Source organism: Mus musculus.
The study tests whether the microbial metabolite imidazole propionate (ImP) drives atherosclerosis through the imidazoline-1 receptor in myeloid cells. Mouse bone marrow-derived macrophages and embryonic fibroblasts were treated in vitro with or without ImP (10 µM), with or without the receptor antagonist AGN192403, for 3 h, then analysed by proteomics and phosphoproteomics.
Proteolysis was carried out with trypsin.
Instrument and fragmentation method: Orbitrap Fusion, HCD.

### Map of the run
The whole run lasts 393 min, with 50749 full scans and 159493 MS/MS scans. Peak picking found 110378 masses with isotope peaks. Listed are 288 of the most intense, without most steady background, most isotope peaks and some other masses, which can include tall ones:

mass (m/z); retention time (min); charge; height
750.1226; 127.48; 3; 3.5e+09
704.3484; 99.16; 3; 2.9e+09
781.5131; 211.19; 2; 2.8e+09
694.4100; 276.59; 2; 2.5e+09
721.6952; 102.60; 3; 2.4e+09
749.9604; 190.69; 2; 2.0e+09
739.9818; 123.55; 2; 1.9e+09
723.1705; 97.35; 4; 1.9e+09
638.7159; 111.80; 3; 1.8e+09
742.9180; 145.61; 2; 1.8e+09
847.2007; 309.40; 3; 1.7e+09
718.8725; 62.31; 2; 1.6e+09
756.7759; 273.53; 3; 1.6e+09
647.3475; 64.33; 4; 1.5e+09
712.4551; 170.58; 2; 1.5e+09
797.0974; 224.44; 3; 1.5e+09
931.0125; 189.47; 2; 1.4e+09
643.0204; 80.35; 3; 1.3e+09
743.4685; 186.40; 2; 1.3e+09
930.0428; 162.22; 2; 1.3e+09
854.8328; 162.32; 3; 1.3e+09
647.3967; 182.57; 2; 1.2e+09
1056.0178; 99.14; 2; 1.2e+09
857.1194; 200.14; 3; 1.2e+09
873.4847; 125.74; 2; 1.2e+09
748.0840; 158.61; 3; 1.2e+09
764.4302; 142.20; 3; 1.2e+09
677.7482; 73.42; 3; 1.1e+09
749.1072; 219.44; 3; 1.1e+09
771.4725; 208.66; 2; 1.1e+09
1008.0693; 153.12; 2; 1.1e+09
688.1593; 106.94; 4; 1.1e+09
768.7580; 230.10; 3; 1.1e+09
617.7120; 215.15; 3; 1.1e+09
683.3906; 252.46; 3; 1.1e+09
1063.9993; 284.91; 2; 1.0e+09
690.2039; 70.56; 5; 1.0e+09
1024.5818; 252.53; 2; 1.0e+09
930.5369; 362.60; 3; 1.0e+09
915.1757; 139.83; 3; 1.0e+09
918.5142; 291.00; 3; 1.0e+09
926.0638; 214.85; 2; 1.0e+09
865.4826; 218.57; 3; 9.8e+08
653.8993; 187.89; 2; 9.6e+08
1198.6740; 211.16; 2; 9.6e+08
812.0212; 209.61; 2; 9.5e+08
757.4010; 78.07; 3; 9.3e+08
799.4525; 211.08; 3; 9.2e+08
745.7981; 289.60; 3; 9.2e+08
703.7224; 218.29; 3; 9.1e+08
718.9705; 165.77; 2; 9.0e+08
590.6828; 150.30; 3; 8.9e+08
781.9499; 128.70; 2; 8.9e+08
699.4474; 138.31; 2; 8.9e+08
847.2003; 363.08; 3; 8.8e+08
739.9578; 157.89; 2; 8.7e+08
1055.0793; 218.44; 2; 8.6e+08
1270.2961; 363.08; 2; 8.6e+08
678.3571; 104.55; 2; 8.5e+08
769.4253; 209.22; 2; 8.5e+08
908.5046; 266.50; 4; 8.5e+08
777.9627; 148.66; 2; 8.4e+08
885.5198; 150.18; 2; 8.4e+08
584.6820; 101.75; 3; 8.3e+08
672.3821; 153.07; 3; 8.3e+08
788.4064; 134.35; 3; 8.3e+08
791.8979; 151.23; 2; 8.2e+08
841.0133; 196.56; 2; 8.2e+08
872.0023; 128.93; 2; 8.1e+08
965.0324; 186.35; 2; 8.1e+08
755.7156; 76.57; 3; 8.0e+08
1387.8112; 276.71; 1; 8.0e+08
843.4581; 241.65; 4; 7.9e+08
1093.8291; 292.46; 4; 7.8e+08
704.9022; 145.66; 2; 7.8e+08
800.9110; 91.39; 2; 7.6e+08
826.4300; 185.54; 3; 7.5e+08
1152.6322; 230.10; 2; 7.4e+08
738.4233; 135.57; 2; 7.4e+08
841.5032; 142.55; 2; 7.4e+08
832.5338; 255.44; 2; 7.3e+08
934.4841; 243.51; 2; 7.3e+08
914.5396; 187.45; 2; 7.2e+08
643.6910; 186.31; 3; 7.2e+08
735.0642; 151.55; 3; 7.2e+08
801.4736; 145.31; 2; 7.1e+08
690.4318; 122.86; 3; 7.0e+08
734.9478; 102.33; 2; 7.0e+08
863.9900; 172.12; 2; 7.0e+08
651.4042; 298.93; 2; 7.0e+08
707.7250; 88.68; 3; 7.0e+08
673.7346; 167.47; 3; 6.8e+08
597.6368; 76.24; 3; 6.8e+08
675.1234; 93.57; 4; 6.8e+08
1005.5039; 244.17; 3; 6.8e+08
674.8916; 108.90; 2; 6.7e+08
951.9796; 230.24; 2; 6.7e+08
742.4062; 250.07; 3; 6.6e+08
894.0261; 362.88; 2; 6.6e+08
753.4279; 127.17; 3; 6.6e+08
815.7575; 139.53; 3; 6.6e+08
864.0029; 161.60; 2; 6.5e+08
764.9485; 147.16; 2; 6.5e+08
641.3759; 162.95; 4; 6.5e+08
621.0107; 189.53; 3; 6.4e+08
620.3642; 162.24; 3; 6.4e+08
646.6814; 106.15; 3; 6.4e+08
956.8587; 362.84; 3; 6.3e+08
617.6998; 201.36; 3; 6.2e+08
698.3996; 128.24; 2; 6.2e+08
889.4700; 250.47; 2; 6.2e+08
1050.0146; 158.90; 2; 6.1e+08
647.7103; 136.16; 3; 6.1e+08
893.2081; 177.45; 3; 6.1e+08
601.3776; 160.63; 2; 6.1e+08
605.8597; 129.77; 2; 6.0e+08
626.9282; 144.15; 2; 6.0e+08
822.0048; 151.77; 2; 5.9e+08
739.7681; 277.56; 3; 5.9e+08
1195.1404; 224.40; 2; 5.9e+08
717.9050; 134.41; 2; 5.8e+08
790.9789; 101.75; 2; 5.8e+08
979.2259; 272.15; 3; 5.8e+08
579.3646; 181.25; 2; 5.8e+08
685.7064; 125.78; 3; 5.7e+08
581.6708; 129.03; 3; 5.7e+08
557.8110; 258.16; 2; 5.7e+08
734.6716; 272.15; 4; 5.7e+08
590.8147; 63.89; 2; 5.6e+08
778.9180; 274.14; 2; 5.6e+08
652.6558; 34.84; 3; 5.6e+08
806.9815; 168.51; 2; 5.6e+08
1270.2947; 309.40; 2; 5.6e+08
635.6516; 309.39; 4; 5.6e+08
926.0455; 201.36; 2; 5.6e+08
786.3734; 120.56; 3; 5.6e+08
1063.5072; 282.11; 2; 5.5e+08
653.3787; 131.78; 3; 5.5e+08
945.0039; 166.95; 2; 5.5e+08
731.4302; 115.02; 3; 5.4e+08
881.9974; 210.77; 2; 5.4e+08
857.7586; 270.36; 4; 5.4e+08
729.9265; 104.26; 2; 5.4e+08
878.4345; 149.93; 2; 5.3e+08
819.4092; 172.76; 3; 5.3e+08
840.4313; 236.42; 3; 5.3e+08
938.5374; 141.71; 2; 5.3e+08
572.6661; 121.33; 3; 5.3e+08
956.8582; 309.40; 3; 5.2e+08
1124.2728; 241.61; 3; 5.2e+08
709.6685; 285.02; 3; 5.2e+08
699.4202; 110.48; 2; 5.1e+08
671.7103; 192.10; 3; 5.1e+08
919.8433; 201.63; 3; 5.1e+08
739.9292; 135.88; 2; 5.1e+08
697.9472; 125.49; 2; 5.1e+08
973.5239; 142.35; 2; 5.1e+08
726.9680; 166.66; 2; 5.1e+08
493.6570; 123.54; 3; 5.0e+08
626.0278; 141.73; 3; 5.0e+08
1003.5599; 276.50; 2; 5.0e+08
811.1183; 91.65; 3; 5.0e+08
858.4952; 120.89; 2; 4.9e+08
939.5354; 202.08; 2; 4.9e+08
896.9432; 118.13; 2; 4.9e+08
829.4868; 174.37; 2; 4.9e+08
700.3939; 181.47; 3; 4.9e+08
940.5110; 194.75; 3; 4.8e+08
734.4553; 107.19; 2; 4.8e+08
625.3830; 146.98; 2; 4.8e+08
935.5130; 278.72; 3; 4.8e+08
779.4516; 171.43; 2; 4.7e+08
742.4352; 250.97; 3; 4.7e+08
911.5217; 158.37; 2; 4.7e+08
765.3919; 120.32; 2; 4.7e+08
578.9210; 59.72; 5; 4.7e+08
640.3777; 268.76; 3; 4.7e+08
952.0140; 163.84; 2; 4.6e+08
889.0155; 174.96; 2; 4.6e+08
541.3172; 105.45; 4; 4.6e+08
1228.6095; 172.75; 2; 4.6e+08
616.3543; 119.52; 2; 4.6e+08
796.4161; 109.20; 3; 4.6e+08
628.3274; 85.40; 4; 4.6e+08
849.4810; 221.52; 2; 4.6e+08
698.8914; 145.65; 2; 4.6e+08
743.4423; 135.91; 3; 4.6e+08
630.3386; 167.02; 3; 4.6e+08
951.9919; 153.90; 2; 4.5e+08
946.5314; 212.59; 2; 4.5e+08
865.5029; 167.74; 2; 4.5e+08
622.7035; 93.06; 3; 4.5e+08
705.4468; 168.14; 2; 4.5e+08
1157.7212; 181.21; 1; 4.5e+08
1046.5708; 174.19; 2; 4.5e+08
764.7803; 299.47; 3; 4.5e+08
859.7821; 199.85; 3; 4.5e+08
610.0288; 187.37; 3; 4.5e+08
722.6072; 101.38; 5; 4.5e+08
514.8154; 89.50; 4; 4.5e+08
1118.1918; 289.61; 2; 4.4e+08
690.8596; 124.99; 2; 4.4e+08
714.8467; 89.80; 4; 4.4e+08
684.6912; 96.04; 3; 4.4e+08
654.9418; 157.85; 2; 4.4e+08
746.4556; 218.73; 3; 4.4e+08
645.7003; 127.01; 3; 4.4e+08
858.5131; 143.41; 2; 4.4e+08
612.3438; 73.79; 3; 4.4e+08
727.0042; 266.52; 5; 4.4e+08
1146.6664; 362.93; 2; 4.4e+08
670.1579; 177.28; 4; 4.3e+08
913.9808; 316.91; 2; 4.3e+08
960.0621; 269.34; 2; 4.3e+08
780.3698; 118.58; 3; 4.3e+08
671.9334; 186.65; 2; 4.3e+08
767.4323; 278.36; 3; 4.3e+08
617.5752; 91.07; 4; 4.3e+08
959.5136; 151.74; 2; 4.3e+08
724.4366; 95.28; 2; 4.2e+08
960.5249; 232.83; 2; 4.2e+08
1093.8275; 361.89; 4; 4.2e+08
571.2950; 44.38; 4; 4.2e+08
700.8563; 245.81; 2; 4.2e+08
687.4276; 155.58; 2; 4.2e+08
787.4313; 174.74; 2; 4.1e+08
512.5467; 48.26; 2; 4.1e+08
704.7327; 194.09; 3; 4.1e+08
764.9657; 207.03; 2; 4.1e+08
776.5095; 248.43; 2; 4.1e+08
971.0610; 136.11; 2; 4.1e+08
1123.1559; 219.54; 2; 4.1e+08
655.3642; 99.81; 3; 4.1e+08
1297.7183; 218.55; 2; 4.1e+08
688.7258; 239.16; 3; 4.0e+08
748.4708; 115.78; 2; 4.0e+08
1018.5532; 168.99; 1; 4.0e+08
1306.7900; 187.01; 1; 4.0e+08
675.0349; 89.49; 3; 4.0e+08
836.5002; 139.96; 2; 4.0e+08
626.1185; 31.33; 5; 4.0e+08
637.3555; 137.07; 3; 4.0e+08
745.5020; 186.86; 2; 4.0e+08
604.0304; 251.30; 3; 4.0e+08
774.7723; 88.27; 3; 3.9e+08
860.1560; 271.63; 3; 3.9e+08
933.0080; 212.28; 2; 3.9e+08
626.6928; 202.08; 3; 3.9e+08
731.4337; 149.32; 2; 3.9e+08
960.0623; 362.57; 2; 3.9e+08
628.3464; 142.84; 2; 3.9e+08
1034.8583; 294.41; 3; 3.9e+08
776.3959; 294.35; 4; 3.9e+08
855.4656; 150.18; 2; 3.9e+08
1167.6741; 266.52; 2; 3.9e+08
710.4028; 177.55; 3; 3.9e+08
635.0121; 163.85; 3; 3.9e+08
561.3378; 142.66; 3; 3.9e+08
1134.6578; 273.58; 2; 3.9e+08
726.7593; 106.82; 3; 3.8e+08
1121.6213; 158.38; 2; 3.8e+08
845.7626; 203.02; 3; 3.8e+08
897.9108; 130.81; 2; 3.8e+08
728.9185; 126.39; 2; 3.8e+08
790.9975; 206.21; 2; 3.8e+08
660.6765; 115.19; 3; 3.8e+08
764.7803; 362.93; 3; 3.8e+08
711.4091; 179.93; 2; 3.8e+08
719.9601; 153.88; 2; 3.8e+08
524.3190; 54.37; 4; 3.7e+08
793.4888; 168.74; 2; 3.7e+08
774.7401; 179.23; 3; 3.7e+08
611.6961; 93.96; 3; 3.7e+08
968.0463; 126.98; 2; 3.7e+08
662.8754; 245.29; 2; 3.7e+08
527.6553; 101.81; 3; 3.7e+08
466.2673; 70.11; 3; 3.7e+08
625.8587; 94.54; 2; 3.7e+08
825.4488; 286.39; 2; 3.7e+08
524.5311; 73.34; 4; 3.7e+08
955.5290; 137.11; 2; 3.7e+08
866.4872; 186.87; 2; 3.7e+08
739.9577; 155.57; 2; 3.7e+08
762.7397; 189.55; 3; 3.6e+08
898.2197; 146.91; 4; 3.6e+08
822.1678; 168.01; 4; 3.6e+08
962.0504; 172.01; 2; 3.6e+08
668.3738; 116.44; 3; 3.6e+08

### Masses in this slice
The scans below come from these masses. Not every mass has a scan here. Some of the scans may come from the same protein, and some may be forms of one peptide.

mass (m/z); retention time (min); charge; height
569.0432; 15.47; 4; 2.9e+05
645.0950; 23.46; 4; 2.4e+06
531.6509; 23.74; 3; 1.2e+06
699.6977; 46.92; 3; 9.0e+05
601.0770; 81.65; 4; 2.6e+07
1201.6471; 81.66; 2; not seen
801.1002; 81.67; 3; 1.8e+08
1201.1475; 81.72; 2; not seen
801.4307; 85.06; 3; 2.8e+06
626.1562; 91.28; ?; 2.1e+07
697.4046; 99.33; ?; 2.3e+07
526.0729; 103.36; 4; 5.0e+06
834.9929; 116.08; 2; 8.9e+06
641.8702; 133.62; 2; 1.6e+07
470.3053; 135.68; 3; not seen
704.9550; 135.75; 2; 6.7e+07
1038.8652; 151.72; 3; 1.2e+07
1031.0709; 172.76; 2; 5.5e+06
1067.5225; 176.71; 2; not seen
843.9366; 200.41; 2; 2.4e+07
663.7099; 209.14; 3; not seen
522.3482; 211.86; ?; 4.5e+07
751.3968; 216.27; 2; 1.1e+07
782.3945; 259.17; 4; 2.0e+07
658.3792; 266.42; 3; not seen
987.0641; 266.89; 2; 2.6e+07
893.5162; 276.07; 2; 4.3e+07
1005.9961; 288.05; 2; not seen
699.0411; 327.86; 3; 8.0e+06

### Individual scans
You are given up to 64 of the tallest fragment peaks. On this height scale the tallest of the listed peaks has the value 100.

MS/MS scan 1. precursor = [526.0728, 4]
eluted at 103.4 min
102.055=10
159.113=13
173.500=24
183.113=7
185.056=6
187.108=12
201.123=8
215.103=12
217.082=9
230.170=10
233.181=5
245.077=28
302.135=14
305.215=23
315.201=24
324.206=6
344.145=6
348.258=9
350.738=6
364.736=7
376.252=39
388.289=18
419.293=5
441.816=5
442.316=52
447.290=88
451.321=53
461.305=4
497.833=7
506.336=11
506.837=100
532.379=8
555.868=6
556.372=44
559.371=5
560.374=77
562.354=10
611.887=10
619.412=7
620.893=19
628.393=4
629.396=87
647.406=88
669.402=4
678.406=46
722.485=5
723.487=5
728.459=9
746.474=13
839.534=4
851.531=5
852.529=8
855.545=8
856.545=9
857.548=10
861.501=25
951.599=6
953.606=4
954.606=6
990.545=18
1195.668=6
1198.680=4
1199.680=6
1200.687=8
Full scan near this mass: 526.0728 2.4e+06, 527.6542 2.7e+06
Ranked matches:
  [+304.2071]-AALSVDEVEK[+304.2071]K[+304.2071] [99%]
Peak labels:
102.055: imm E
159.113: internal SV-CO
183.113: internal LS-H2O
187.108: internal SV
201.123: internal LS
215.103: internal VD
217.082: internal DE-CO
245.077: internal DE
302.135: internal SVD
305.215: tag ion
344.145: internal VDE
348.258: a(1)
376.252: b(1)
419.293: a(2)
442.316: y(2)²⁺
447.290: b(2)
451.321: y(1)
497.833: y(3)-H2O²⁺
506.837: y(3)²⁺
532.379: a(3)
556.372: y(4)²⁺
560.374: b(3)
562.354: internal EK[+304.2071]
611.887: y(5)-H2O²⁺
619.412: a(4)
620.893: y(5)²⁺
629.396: b(4)-H2O
647.406: b(4)
669.402: y(6)-H2O²⁺
678.406: y(6)²⁺
728.459: b(5)-H2O
746.474: b(5)
861.501: b(6)
990.545: b(7)

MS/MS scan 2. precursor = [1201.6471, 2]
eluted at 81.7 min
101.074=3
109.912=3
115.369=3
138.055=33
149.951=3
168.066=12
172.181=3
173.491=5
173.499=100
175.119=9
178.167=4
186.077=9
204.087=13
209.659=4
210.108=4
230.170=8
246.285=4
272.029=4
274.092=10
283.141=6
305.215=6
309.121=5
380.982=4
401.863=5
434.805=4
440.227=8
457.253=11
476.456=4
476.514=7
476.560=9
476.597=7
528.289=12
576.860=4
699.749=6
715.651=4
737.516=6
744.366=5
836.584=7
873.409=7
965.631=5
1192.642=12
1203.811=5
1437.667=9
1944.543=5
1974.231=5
Ranked matches:
  [+304.2071]-K[+304.2071]VEYTLGEESEAPGQR selected as M+1 [99%]
Peak labels:
175.119: y(1)
283.141: internal PGQ
305.215: tag ion
440.227: y(4)-NH3
457.253: y(4)
528.289: y(5)
737.516: b(1)
744.366: y(7)
836.584: b(2)
873.409: y(8)
965.631: b(3)
1192.642: precursor-NH3²⁺

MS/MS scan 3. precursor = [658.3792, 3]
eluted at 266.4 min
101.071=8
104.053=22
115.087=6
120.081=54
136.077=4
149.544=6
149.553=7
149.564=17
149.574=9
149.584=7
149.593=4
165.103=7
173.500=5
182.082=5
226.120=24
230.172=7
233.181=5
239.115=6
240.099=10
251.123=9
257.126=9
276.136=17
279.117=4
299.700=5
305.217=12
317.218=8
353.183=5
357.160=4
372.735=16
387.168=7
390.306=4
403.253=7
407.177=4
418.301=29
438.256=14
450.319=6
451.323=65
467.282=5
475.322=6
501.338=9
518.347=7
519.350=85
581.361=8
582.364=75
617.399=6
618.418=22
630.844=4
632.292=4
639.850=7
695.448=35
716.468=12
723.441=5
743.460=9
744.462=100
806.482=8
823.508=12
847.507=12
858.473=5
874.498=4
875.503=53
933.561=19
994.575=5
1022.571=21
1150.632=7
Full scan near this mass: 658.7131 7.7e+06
Ranked matches:
  [+304.2071]-LTPQMFQQLMK[+304.2071] [99%]
Peak labels:
101.071: imm Q
104.053: imm M
120.081: imm F
226.120: internal PQ
251.123: internal MF-CO
257.126: internal QQ
276.136: internal FQ
279.117: internal MF
305.217: tag ion
357.160: internal PQM
390.306: a(1)
407.177: internal QMF
418.301: b(1)
451.323: y(1)
501.338: b(2)-H2O
519.350: b(2)
582.364: y(2)
632.292: internal PQMFQ
695.448: y(3)
716.468: a(4)
744.462: b(4)
806.482: y(4)-NH3
823.508: y(4)
847.507: a(5)
858.473: b(5)-NH3
875.503: b(5)
994.575: a(6)
1022.571: b(6)
1150.632: b(7)

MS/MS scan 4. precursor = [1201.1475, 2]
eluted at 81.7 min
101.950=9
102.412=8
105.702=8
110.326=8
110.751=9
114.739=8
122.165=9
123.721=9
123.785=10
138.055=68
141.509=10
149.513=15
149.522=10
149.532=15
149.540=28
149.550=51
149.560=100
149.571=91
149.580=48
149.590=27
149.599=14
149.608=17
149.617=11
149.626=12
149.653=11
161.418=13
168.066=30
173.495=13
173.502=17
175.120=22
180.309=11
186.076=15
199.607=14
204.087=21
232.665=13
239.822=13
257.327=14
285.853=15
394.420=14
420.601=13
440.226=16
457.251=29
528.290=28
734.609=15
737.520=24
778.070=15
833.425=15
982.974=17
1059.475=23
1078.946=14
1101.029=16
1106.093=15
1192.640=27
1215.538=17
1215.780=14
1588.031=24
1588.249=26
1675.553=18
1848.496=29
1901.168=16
Ranked matches:
  [+304.2071]-K[+304.2071]VEYTLGEESEAPGQR [90%]
Peak labels:
175.120: y(1)
440.226: y(4)-NH3
457.251: y(4)
528.290: y(5)
737.520: b(1)
1059.475: y(10)
1192.640: precursor-NH3²⁺

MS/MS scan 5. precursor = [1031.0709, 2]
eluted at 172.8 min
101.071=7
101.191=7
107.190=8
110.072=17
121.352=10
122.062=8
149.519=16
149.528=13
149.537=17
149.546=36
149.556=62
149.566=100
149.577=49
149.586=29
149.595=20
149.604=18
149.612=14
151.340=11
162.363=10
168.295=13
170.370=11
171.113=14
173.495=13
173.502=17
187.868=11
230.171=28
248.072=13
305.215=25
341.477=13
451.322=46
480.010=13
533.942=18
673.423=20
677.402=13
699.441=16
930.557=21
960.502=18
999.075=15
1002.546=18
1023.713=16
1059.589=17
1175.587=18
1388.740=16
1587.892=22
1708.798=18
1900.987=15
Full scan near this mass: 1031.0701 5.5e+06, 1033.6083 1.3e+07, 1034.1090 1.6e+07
Ranked matches:
  [+304.2071]-GPTLGSIETSDFTK[+304.2071] [90%]
Peak labels:
305.215: tag ion
451.322: y(1)
673.423: b(4)
699.441: y(3)
930.557: b(7)
1002.546: y(6)
1388.740: y(10)

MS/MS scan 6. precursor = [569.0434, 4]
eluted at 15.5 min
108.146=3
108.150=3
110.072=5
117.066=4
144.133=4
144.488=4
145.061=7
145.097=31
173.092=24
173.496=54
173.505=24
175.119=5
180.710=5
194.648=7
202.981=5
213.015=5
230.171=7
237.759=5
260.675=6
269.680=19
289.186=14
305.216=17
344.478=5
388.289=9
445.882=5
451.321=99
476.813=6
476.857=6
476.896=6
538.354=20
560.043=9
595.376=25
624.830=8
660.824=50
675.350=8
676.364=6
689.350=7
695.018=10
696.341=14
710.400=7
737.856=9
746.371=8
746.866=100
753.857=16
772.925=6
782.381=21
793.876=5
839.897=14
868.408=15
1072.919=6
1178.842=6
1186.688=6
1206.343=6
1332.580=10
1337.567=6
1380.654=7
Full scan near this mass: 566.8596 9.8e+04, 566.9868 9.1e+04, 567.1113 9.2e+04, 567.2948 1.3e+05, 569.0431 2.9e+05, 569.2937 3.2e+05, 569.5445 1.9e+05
Ranked matches:
  TAADK[+304.2071]DRGEEDADGSK[+304.2071] [99%]
Peak labels:
117.066: internal GS-CO
145.061: internal GS
145.097: a(2)
173.092: b(2)
260.675: y(2)-H2O²⁺
269.680: y(2)²⁺
289.186: y(3)-H2O²⁺
305.216: tag ion
451.321: y(1)
538.354: y(2)
595.376: y(3)
624.830: b(9)²⁺
689.350: b(10)²⁺
710.400: y(4)
737.856: b(11)-H2O²⁺
746.866: b(11)²⁺
782.381: b(12)²⁺
839.897: b(13)²⁺
868.408: b(14)²⁺

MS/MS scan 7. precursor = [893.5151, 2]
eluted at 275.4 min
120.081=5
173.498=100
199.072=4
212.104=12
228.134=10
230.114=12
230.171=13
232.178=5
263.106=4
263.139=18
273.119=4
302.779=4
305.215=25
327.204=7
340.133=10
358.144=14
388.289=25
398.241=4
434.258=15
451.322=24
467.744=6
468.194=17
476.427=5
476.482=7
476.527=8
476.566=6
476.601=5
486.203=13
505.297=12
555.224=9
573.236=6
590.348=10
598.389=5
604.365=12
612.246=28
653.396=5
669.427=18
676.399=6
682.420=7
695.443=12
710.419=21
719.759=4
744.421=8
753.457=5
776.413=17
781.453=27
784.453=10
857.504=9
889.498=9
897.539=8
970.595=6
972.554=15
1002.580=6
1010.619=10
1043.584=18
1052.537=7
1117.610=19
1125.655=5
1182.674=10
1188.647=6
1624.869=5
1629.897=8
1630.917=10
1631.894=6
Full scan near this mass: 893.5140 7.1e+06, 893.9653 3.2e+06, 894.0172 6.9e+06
Ranked matches:
  [+304.2071]-EAVGDLLDAFK[+304.2071] [99%]
Peak labels:
120.081: imm F
228.134: internal AVG
305.215: tag ion
434.258: b(1)
451.322: y(1)
505.297: b(2)
598.389: y(2)
604.365: b(3)
669.427: y(3)
776.413: b(5)
784.453: y(4)
889.498: b(6)
897.539: y(5)
1002.580: b(7)
1010.619: y(6)
1117.610: b(8)
1125.655: y(7)
1182.674: y(8)
1188.647: b(9)

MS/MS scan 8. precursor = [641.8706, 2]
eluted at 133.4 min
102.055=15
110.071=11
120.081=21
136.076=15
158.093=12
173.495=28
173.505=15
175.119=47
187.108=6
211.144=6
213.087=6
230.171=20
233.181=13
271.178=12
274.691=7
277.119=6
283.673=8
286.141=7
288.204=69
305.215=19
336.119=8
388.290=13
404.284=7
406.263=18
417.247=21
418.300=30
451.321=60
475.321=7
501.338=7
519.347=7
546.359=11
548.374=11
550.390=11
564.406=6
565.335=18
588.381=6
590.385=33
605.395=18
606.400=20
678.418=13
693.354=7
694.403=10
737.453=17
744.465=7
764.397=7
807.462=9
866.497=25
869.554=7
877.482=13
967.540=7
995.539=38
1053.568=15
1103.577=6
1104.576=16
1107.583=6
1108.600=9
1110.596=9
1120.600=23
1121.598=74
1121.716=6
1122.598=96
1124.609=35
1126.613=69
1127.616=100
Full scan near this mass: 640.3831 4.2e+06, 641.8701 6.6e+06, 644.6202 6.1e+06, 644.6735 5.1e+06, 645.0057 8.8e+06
Ranked matches:
  [+304.2071]-TLAFEELR [99%]
Peak labels:
102.055: imm E
120.081: imm F
158.093: y(1)-NH3
175.119: y(1)
271.178: y(2)-NH3
288.204: y(2)
305.215: tag ion
406.263: b(1)
417.247: y(3)
501.338: b(2)-H2O
519.347: b(2)
590.385: b(3)
693.354: y(5)
737.453: b(4)
764.397: y(6)
866.497: b(5)
877.482: y(7)
967.540: a(6)
995.539: b(6)

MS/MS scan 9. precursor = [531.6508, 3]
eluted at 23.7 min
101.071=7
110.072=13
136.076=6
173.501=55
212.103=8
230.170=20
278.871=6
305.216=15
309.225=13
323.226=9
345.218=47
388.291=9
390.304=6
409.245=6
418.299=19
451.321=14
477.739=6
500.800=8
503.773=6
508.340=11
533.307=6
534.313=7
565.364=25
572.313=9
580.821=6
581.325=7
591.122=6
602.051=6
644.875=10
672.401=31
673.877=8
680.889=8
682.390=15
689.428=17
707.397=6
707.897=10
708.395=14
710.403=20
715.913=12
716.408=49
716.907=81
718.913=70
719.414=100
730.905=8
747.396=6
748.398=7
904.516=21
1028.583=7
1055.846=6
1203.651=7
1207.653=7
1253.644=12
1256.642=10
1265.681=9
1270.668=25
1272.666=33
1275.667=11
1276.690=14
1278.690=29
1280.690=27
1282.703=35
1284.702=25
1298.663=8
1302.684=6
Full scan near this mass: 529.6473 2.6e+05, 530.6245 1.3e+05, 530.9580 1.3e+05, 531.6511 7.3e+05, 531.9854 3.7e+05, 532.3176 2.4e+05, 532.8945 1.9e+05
Ranked matches:
  [+304.2071]-IRDPNQGGK[+304.2071] [99%]
Peak labels:
101.071: imm Q
305.216: tag ion
345.218: b(3)²⁺
390.304: a(1)
418.299: b(1)
451.321: y(1)
508.340: y(2)
565.364: y(3)
672.401: b(3)-NH3
689.428: b(3)
904.516: y(6)
1028.583: b(6)

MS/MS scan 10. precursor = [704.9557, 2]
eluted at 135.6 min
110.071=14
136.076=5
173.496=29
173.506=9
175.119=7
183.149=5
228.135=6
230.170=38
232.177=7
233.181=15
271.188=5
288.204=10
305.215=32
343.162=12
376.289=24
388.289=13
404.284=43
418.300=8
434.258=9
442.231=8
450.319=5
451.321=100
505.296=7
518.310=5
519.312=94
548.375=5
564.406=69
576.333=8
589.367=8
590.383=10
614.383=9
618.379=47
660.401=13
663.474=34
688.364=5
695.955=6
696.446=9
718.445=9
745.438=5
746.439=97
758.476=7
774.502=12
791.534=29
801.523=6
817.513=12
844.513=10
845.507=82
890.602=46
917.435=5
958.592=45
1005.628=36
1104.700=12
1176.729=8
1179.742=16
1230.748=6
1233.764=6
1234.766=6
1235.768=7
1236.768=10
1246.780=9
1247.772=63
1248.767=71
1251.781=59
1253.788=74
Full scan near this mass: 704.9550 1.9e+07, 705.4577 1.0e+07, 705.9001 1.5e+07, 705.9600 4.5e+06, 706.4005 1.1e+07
Ranked matches:
  [+304.2071]-VDVQVLK[+304.2071] [99%]
Peak labels:
228.135: internal VQ
305.215: tag ion
343.162: internal DVQ
376.289: a(1)
404.284: b(1)
442.231: internal DVQV
451.321: y(1)
519.312: b(2)
564.406: y(2)
590.383: a(3)
618.379: b(3)
663.474: y(3)
695.955: precursor-H2O²⁺
696.446: precursor-NH3²⁺
718.445: a(4)
746.439: b(4)
774.502: y(4)-NH3
791.534: y(4)
817.513: a(5)
845.507: b(5)
890.602: y(5)
958.592: b(6)
1005.628: y(6)

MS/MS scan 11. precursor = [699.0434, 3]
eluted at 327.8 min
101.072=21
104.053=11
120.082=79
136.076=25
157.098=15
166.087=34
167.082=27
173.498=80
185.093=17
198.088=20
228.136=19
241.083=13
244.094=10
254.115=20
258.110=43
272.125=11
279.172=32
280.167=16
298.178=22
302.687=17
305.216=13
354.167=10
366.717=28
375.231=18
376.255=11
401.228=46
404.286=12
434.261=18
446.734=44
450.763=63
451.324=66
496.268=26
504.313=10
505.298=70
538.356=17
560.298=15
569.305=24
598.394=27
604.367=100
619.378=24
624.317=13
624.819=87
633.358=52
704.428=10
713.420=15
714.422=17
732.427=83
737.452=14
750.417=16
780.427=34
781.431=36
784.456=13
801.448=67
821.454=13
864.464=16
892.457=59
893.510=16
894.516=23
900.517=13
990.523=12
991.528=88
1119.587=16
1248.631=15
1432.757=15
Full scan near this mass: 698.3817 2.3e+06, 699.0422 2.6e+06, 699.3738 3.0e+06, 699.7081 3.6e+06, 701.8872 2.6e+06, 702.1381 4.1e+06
Ranked matches:
  [+304.2071]-EAVQC[+57.0215]VQELASPSLLF [99%]
Peak labels:
101.072: imm Q
120.082: imm F
166.087: y(1)
254.115: internal SPS-H2O
272.125: internal SPS
279.172: y(2)
280.167: internal PSL-H2O
298.178: internal PSL
305.216: tag ion
434.261: b(1)
505.298: b(2)
604.367: b(3)
704.428: a(4)
714.422: b(4)-H2O
732.427: b(4)
864.464: a(5)
892.457: b(5)
991.528: b(6)
1119.587: b(7)
1248.631: b(8)
1432.757: b(10)

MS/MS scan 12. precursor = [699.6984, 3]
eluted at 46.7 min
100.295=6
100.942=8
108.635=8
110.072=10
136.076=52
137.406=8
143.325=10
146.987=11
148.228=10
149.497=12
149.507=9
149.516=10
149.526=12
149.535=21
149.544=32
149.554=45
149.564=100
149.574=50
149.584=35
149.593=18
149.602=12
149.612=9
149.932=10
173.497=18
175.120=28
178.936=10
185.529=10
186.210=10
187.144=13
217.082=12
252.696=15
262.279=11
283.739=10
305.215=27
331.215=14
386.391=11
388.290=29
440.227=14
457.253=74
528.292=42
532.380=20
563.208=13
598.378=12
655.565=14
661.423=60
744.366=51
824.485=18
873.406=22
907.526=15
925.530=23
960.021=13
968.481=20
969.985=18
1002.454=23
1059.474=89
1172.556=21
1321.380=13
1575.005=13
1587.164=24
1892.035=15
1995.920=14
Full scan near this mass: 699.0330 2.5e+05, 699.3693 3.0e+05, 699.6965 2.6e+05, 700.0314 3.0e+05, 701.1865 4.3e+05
Compared with scan 4, the neutral mass is about 304.21 Da lighter. Shared peaks include that scan's y(1), y(4), y(5) and y(10).
Ranked matches:
  K[+304.2071]VEYTLGEESEAPGQR [95%]
Peak labels:
136.076: imm Y
175.120: y(1)
217.082: internal ES
305.215: tag ion
331.215: b(3)²⁺
440.227: y(4)-NH3
457.253: y(4)
528.292: y(5)
532.380: b(2)
661.423: b(3)
744.366: y(7)
824.485: b(4)
873.406: y(8)
907.526: b(5)-H2O
925.530: b(5)
1002.454: y(9)
1059.474: y(10)
1172.556: y(11)

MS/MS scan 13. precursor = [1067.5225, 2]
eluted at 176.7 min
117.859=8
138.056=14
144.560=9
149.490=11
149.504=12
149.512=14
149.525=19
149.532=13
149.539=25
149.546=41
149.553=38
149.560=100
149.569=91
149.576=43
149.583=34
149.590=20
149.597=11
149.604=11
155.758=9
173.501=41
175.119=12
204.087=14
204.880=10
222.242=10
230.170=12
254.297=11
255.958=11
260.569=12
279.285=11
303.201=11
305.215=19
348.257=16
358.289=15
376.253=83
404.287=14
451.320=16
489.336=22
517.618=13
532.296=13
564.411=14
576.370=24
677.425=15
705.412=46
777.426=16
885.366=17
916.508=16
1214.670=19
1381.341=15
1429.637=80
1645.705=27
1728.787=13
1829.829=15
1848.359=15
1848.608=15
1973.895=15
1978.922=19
Ranked matches:
  [+304.2071]-AISEPNFSVAYANMC[+57.0215]R [90%]
Peak labels:
175.119: y(1)
305.215: tag ion
348.257: a(1)
376.253: b(1)
489.336: b(2)
576.370: b(3)
705.412: b(4)
885.366: y(7)
916.508: b(6)
1429.637: y(12)
1645.705: y(14)

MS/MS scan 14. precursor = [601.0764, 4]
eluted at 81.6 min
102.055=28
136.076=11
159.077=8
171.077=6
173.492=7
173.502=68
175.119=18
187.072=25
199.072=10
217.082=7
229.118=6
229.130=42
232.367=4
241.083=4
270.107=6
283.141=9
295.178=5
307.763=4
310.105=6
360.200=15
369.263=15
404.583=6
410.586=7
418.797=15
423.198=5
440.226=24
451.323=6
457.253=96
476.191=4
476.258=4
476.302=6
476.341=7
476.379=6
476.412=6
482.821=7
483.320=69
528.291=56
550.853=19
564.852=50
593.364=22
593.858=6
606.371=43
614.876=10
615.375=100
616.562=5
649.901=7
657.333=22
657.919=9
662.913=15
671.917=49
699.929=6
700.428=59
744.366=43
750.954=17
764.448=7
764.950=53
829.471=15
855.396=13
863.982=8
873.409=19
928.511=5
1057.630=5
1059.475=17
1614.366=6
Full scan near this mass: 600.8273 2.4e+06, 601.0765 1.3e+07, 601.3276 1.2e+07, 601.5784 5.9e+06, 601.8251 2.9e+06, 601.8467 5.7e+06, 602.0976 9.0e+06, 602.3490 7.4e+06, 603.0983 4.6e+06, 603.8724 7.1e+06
The same neutral mass as scan 4, at another charge and at about the same time. The peaks in common include scan 4's y(1), y(4), y(5) and y(10).
Ranked matches:
  [+304.2071]-K[+304.2071]VEYTLGEESEAPGQR [99%]
Peak labels:
102.055: imm E
136.076: imm Y
159.077: internal GE-CO
175.119: y(1)
187.072: internal GE
199.072: internal ES-H2O
217.082: internal ES
229.118: internal VE
229.130: y(4)²⁺
283.141: internal PGQ
360.200: y(3)
369.263: b(1)²⁺
418.797: b(2)²⁺
440.226: y(4)-NH3
457.253: y(4)
483.320: b(3)²⁺
528.291: y(5)
564.852: b(4)²⁺
606.371: b(5)-H2O²⁺
615.375: b(5)²⁺
657.333: y(6)
662.913: b(6)-H2O²⁺
671.917: b(6)²⁺
700.428: b(7)²⁺
744.366: y(7)
764.950: b(8)²⁺
829.471: b(9)²⁺
855.396: y(8)-H2O
863.982: b(10)-H2O²⁺
873.409: y(8)
928.511: b(11)-H2O²⁺
1059.475: y(10)

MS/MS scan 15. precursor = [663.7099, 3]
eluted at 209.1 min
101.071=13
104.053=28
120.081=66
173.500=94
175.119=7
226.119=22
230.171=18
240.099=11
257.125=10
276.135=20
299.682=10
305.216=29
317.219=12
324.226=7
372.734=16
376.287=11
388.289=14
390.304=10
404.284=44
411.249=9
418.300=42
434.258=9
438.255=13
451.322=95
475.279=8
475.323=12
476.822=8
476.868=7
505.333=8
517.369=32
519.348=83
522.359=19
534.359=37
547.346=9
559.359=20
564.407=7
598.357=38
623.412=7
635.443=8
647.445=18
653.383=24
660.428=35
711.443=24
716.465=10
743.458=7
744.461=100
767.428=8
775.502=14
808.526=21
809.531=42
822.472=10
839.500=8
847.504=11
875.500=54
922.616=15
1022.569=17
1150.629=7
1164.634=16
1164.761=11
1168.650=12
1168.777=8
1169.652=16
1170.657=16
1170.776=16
Against scan 3, this peptide measures about 15.99 Da heavier. Recurring here: scan 3's b(1), b(2), b(4), b(5), b(6), b(7) and y(1). Shifted by that mass: that scan's y(2) to 598.357, y(3) to 711.443, y(4) to 839.500.
Ranked matches:
  [+304.2071]-LTPQMFQQLM[+15.9949]K[+304.2071] [99%]
Peak labels:
101.071: imm Q
104.053: imm M
120.081: imm F
226.119: internal PQ
257.125: internal QQ
276.135: internal FQ
299.682: y(2)²⁺
305.216: tag ion
390.304: a(1)
418.300: b(1)
451.322: y(1)
519.348: b(2)
534.359: y(2)-CH4SO
598.357: y(2)
647.445: y(3)-CH4SO
711.443: y(3)
716.465: a(4)
744.461: b(4)
775.502: y(4)-CH4SO
822.472: y(4)-NH3
839.500: y(4)
847.504: a(5)
875.500: b(5)
1022.569: b(6)
1150.629: b(7)

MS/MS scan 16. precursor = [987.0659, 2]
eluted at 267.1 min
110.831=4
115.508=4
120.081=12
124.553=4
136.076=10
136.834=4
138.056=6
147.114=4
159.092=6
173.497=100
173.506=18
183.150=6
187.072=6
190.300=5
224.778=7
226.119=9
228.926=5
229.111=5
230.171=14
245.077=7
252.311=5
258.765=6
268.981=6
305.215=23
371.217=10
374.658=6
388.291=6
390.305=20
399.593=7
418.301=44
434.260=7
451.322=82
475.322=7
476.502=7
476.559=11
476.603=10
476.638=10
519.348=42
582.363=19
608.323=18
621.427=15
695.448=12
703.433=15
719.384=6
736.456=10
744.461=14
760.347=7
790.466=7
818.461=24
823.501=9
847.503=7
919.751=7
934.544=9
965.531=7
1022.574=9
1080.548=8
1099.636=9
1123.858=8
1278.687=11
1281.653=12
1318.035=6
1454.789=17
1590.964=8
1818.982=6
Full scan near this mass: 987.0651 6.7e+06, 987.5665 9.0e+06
Same neutral mass as scan 3, at another charge. Shared peaks include scan 3's b(1), b(2), b(4), b(6), y(1), y(2), y(3) and y(4).
Ranked matches:
  [+304.2071]-LTPQMFQQLMK[+304.2071] [99%]
Peak labels:
120.081: imm F
305.215: tag ion
390.305: a(1)
418.301: b(1)
451.322: y(1)
519.348: b(2)
582.363: y(2)
695.448: y(3)
719.384: y(9)-NH3²⁺
744.461: b(4)
760.347: internal PQMFQQ
823.501: y(4)
934.544: y(5)-NH3
1022.574: b(6)
1278.687: b(8)
1454.789: y(9)

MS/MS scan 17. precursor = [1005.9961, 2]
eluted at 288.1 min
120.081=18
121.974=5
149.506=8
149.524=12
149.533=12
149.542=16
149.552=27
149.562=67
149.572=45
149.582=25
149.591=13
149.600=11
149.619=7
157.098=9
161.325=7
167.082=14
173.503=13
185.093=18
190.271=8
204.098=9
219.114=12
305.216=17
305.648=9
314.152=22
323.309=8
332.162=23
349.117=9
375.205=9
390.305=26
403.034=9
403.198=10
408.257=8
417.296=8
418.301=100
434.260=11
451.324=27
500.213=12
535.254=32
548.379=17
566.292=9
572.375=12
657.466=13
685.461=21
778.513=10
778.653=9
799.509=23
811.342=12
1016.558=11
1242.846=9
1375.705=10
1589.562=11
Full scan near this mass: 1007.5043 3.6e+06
Ranked matches:
  [+304.2071]-LPGINC[+57.0215]GPDFTPSFAN [99%]
Peak labels:
120.081: imm F
204.098: y(2)
305.216: tag ion
314.152: internal PSF-H2O
332.162: internal PSF
390.305: a(1)
403.198: internal PSFA
418.301: b(1)
535.254: y(5)
572.375: b(3)
657.466: a(4)
685.461: b(4)
799.509: b(5)
1016.558: b(7)
1375.705: b(10)

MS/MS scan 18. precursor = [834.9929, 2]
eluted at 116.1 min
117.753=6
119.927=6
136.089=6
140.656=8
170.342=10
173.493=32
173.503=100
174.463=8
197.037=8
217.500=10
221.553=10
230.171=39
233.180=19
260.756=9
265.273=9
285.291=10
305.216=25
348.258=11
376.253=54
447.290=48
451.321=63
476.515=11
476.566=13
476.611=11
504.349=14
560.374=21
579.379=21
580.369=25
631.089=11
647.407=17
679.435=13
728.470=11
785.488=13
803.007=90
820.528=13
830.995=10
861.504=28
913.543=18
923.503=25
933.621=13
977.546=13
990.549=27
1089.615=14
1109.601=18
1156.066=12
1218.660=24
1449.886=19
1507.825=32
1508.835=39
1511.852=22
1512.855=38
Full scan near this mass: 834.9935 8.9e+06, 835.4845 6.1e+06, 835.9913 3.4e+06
Against scan 1, this peptide measures about 432.29 Da lighter. The peaks in common include that scan's b(1), b(2), b(3), b(4), b(6), b(7) and y(1).
Ranked matches:
  [+304.2071]-AALSVDEVEK[+304.2071] [90%]
Peak labels:
305.216: tag ion
348.258: a(1)
376.253: b(1)
447.290: b(2)
451.321: y(1)
560.374: b(3)
580.369: y(2)
647.407: b(4)
679.435: y(3)
728.470: b(5)-H2O
861.504: b(6)
923.503: y(5)
990.549: b(7)
1089.615: b(8)
1109.601: y(7)
1218.660: b(9)

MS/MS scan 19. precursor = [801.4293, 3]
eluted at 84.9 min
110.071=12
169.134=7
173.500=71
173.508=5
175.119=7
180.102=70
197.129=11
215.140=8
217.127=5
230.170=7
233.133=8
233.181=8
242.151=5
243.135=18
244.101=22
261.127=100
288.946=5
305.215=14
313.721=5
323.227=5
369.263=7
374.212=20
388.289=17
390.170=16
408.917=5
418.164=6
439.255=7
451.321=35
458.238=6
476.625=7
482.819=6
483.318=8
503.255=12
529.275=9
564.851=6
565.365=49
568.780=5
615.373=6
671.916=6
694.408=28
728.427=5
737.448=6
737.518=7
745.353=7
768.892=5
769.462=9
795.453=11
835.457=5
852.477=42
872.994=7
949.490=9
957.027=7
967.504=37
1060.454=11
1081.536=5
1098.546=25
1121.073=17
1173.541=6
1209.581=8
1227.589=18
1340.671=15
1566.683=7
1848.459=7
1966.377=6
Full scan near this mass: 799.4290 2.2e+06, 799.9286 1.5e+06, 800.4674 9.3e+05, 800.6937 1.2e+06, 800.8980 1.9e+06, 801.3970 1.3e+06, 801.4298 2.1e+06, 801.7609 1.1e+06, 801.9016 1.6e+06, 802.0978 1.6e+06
Against scan 4, this peptide measures about 0.99 Da heavier. Recurring here: that scan's b(1) and y(1). Moved by the same mass: scan 4's y(4) to 458.238, y(5) to 529.275, y(10) to 1060.454.
Ranked matches:
  [+304.2071]-K[+304.2071]VEYTLGEESEAPGQ[+0.9840]R [85%]
  something else [15%]
Peak labels:
175.119: y(1)
305.215: tag ion
369.263: b(1)²⁺
458.238: y(4)
483.318: b(3)²⁺
529.275: y(5)
564.851: b(4)²⁺
615.373: b(5)²⁺
671.916: b(6)²⁺
737.518: b(1)
745.353: y(7)
872.994: b(10)²⁺
1060.454: y(10)
1173.541: y(11)
1566.683: y(14)

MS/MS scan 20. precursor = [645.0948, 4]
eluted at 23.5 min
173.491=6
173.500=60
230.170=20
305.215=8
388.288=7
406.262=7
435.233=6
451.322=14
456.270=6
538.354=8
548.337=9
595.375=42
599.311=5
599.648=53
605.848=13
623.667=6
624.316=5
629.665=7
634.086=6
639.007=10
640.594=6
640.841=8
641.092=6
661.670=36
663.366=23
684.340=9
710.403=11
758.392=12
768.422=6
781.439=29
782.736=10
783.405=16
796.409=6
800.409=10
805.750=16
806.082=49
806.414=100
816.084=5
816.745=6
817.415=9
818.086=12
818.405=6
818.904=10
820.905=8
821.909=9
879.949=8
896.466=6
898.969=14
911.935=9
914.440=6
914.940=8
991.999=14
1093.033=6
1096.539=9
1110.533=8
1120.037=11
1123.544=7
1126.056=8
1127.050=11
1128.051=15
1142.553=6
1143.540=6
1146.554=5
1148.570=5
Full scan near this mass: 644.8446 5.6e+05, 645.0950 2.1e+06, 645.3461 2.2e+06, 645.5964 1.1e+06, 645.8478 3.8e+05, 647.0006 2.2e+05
Compared with scan 6, this peptide measures about 304.21 Da heavier. Shared peaks include that scan's y(1), y(2), y(3) and y(4). Moved by the same mass, divided by the ion's charge: that scan's b(11)²⁺ to 898.969, b(13)²⁺ to 991.999.
Ranked matches:
  [+304.2071]-TAADK[+304.2071]DRGEEDADGSK[+304.2071] [99%]
Peak labels:
305.215: tag ion
406.262: b(1)
451.322: y(1)
456.270: b(7)³⁺
538.354: y(2)
548.337: b(3)
595.375: y(3)
599.648: b(11)³⁺
605.848: b(6)²⁺
639.007: y(12)³⁺
640.594: precursor-H2O⁴⁺
640.841: precursor-NH3⁴⁺
641.092: precursor-NH3⁴⁺ isotope
661.670: b(13)³⁺
663.366: b(4)
684.340: y(10)²⁺
710.403: y(4)
768.422: b(9)-NH3²⁺
781.439: y(5)
896.466: y(6)
898.969: b(11)²⁺
991.999: b(13)²⁺

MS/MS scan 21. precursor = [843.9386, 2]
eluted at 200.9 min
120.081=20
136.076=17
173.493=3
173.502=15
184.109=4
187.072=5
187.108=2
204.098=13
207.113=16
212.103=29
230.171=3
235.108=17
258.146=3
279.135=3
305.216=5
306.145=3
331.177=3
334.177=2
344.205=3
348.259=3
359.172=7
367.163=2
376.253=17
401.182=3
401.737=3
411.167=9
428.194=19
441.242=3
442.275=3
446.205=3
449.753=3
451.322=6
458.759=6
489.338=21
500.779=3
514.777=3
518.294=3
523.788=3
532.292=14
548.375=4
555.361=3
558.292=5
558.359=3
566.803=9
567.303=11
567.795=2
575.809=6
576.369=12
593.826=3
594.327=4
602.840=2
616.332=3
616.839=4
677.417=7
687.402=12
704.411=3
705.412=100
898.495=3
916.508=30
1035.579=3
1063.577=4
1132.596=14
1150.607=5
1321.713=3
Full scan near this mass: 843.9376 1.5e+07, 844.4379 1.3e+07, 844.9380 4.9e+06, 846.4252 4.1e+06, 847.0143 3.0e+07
Relative to scan 13, the neutral mass is about 447.17 Da lighter. Shared peaks include that scan's b(1), b(2), b(3), b(4) and b(6).
Ranked matches:
  [+304.2071]-AISEPNFSVAYAN [99%]
Peak labels:
120.081: imm F
136.076: imm Y
184.109: internal PN-CO
187.072: y(2)-NH3
187.108: internal SV
204.098: y(2)
207.113: internal FS-CO
212.103: internal PN
235.108: internal FS
258.146: internal SVA
305.216: tag ion
306.145: internal AYA
334.177: internal FSV
348.259: a(1)
359.172: internal PNF
367.163: y(3)
376.253: b(1)
446.205: internal PNFS
489.338: b(2)
548.375: a(3)
558.359: b(3)-H2O
576.369: b(3)
677.417: a(4)
687.402: b(4)-H2O
705.412: b(4)
898.495: b(6)-H2O
916.508: b(6)
1035.579: a(7)
1063.577: b(7)
1132.596: b(8)-H2O
1150.607: b(8)

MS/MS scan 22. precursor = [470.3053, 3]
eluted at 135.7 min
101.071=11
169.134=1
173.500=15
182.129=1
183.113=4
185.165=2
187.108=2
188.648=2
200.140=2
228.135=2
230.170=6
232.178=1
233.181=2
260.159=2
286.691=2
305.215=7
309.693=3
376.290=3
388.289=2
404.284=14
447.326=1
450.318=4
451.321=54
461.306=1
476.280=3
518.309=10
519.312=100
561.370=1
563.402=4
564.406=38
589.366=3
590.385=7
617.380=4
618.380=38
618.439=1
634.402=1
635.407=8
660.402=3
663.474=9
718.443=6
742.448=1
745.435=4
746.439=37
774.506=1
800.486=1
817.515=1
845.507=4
Same neutral mass as scan 10, in a different charge state and at about the same time. Recurring here: that scan's b(1), b(2), b(3), b(4), b(5), y(1), y(2) and y(3).
Ranked matches:
  [+304.2071]-VDVQVLK[+304.2071] [99%]
Peak labels:
101.071: imm Q
200.140: internal VQ-CO
228.135: internal VQ
305.215: tag ion
376.290: a(1)
404.284: b(1)
451.321: y(1)
519.312: b(2)
564.406: y(2)
590.385: a(3)
618.380: b(3)
663.474: y(3)
718.443: a(4)
746.439: b(4)
774.506: y(4)-NH3
817.515: a(5)
845.507: b(5)

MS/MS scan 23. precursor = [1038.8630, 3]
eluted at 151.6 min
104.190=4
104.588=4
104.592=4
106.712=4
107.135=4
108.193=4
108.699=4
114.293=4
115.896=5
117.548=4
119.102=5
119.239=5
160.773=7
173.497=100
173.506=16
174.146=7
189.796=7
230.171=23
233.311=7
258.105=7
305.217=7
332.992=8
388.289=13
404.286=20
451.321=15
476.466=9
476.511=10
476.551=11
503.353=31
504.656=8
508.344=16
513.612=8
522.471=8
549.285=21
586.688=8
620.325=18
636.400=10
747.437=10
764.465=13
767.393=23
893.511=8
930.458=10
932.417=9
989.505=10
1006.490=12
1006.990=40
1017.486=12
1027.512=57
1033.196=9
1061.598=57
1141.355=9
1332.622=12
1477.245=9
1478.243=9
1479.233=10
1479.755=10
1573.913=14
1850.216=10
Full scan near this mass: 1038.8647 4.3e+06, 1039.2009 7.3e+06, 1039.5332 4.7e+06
Ranked matches:
  [+304.2071]-EDAFYSWESSK[+304.2071]DPAEQQGK[+304.2071] [99%]
Peak labels:
305.217: tag ion
451.321: y(1)
508.344: y(2)
549.285: b(2)
620.325: b(3)
636.400: y(3)
747.437: y(4)-NH3
764.465: y(4)
767.393: b(4)
893.511: y(5)
930.458: b(5)
1017.486: b(6)
1027.512: b(12)²⁺
1033.196: precursor-NH3³⁺
1061.598: y(7)
1332.622: b(8)

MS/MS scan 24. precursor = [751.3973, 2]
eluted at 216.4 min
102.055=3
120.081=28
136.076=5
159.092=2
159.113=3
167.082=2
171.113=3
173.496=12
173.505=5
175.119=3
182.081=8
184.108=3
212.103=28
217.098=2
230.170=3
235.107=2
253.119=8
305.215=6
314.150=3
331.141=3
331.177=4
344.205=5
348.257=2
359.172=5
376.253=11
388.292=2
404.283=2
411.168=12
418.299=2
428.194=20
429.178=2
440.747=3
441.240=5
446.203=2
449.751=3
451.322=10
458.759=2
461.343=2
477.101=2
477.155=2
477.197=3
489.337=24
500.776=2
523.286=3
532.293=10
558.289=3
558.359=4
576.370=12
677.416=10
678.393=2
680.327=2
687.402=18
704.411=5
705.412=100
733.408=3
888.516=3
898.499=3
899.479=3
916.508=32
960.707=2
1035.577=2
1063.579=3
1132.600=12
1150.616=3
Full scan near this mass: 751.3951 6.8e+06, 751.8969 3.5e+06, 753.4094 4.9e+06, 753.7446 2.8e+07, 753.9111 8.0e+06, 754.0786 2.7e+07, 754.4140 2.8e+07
Compared with scan 21, this peptide measures about 185.08 Da lighter. Recurring here: that scan's b(1), b(2), b(3), b(4), b(6), b(7) and b(8). Moved by the same mass: scan 21's y(3) to 182.081 (y(1) here).
Ranked matches:
  [+304.2071]-AISEPNFSVAY [99%]
Peak labels:
102.055: imm E
120.081: imm F
136.076: imm Y
171.113: internal VA
182.081: y(1)
184.108: internal PN-CO
212.103: internal PN
235.107: y(2)-H2O
253.119: y(2)
305.215: tag ion
348.257: a(1)
359.172: internal PNF
376.253: b(1)
446.203: internal PNFS
461.343: a(2)
489.337: b(2)
558.359: b(3)-H2O
576.370: b(3)
677.416: a(4)
687.402: b(4)-H2O
705.412: b(4)
888.516: a(6)
898.499: b(6)-H2O
899.479: b(6)-NH3
916.508: b(6)
1035.577: a(7)
1063.579: b(7)
1132.600: b(8)-H2O
1150.616: b(8)

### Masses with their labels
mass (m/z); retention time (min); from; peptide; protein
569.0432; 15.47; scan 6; TAADK[+304.2071]DRGEEDADGSK[+304.2071]; Eif4g1
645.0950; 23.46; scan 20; [+304.2071]-TAADK[+304.2071]DRGEEDADGSK[+304.2071]; Eif4g1
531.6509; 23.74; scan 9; [+304.2071]-IRDPNQGGK[+304.2071]; Eif4g1 (or a close relative)
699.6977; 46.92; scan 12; K[+304.2071]VEYTLGEESEAPGQR; Eif4g1
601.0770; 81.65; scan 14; [+304.2071]-K[+304.2071]VEYTLGEESEAPGQR; Eif4g1
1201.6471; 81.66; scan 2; [+304.2071]-K[+304.2071]VEYTLGEESEAPGQR selected as M+1; Eif4g1
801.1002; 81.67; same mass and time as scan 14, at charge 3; [+304.2071]-K[+304.2071]VEYTLGEESEAPGQR; Eif4g1
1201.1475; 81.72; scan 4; [+304.2071]-K[+304.2071]VEYTLGEESEAPGQR; Eif4g1
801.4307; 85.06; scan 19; [+304.2071]-K[+304.2071]VEYTLGEESEAPGQ[+0.9840]R; Eif4g1
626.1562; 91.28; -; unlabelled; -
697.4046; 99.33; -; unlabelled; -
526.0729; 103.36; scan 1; [+304.2071]-AALSVDEVEK[+304.2071]K[+304.2071]; Eif4g1
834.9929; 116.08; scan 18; [+304.2071]-AALSVDEVEK[+304.2071]; Eif4g1
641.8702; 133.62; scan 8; [+304.2071]-TLAFEELR; Eif4g1
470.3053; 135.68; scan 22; [+304.2071]-VDVQVLK[+304.2071]; Eif4g1
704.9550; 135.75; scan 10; [+304.2071]-VDVQVLK[+304.2071]; Eif4g1
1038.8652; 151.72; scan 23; [+304.2071]-EDAFYSWESSK[+304.2071]DPAEQQGK[+304.2071]; Eif4g1
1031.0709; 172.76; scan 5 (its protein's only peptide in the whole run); [+304.2071]-GPTLGSIETSDFTK[+304.2071]; Ube2j2 (rests on one peptide)
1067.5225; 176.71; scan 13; [+304.2071]-AISEPNFSVAYANMC[+57.0215]R; Eif4g1
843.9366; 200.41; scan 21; [+304.2071]-AISEPNFSVAYAN; Eif4g1
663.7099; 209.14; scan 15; [+304.2071]-LTPQMFQQLM[+15.9949]K[+304.2071]; Eif4g1
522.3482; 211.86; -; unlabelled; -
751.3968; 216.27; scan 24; [+304.2071]-AISEPNFSVAY; Eif4g1
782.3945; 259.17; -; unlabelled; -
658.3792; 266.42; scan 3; [+304.2071]-LTPQMFQQLMK[+304.2071]; Eif4g1
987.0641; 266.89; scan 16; [+304.2071]-LTPQMFQQLMK[+304.2071]; Eif4g1
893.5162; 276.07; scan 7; [+304.2071]-EAVGDLLDAFK[+304.2071]; Eif4g1
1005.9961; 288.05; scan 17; [+304.2071]-LPGINC[+57.0215]GPDFTPSFAN; Eif4g1
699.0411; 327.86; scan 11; [+304.2071]-EAVQC[+57.0215]VQELASPSLLF; Eif4g1

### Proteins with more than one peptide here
- Scans 1, 2, 3, 4, 6, 7, 8, 9, 10, 11, 12, 13, 14, 15, 16, 17, 18, 19, 20, 21, 22, 23 and 24: 15 peptides of Eukaryotic translation initiation factor 4 gamma 1 (Eif4g1, Q6NZJ6). These scans cover residues 189-197, 529-539, 661-676, 745-760, 775-785, 809-824, 1235-1245, 1261-1276, 1421-1444, 1499-1505 and 1557-1575 of its 1600 residues. 1 of the peptides could also come from a close relative.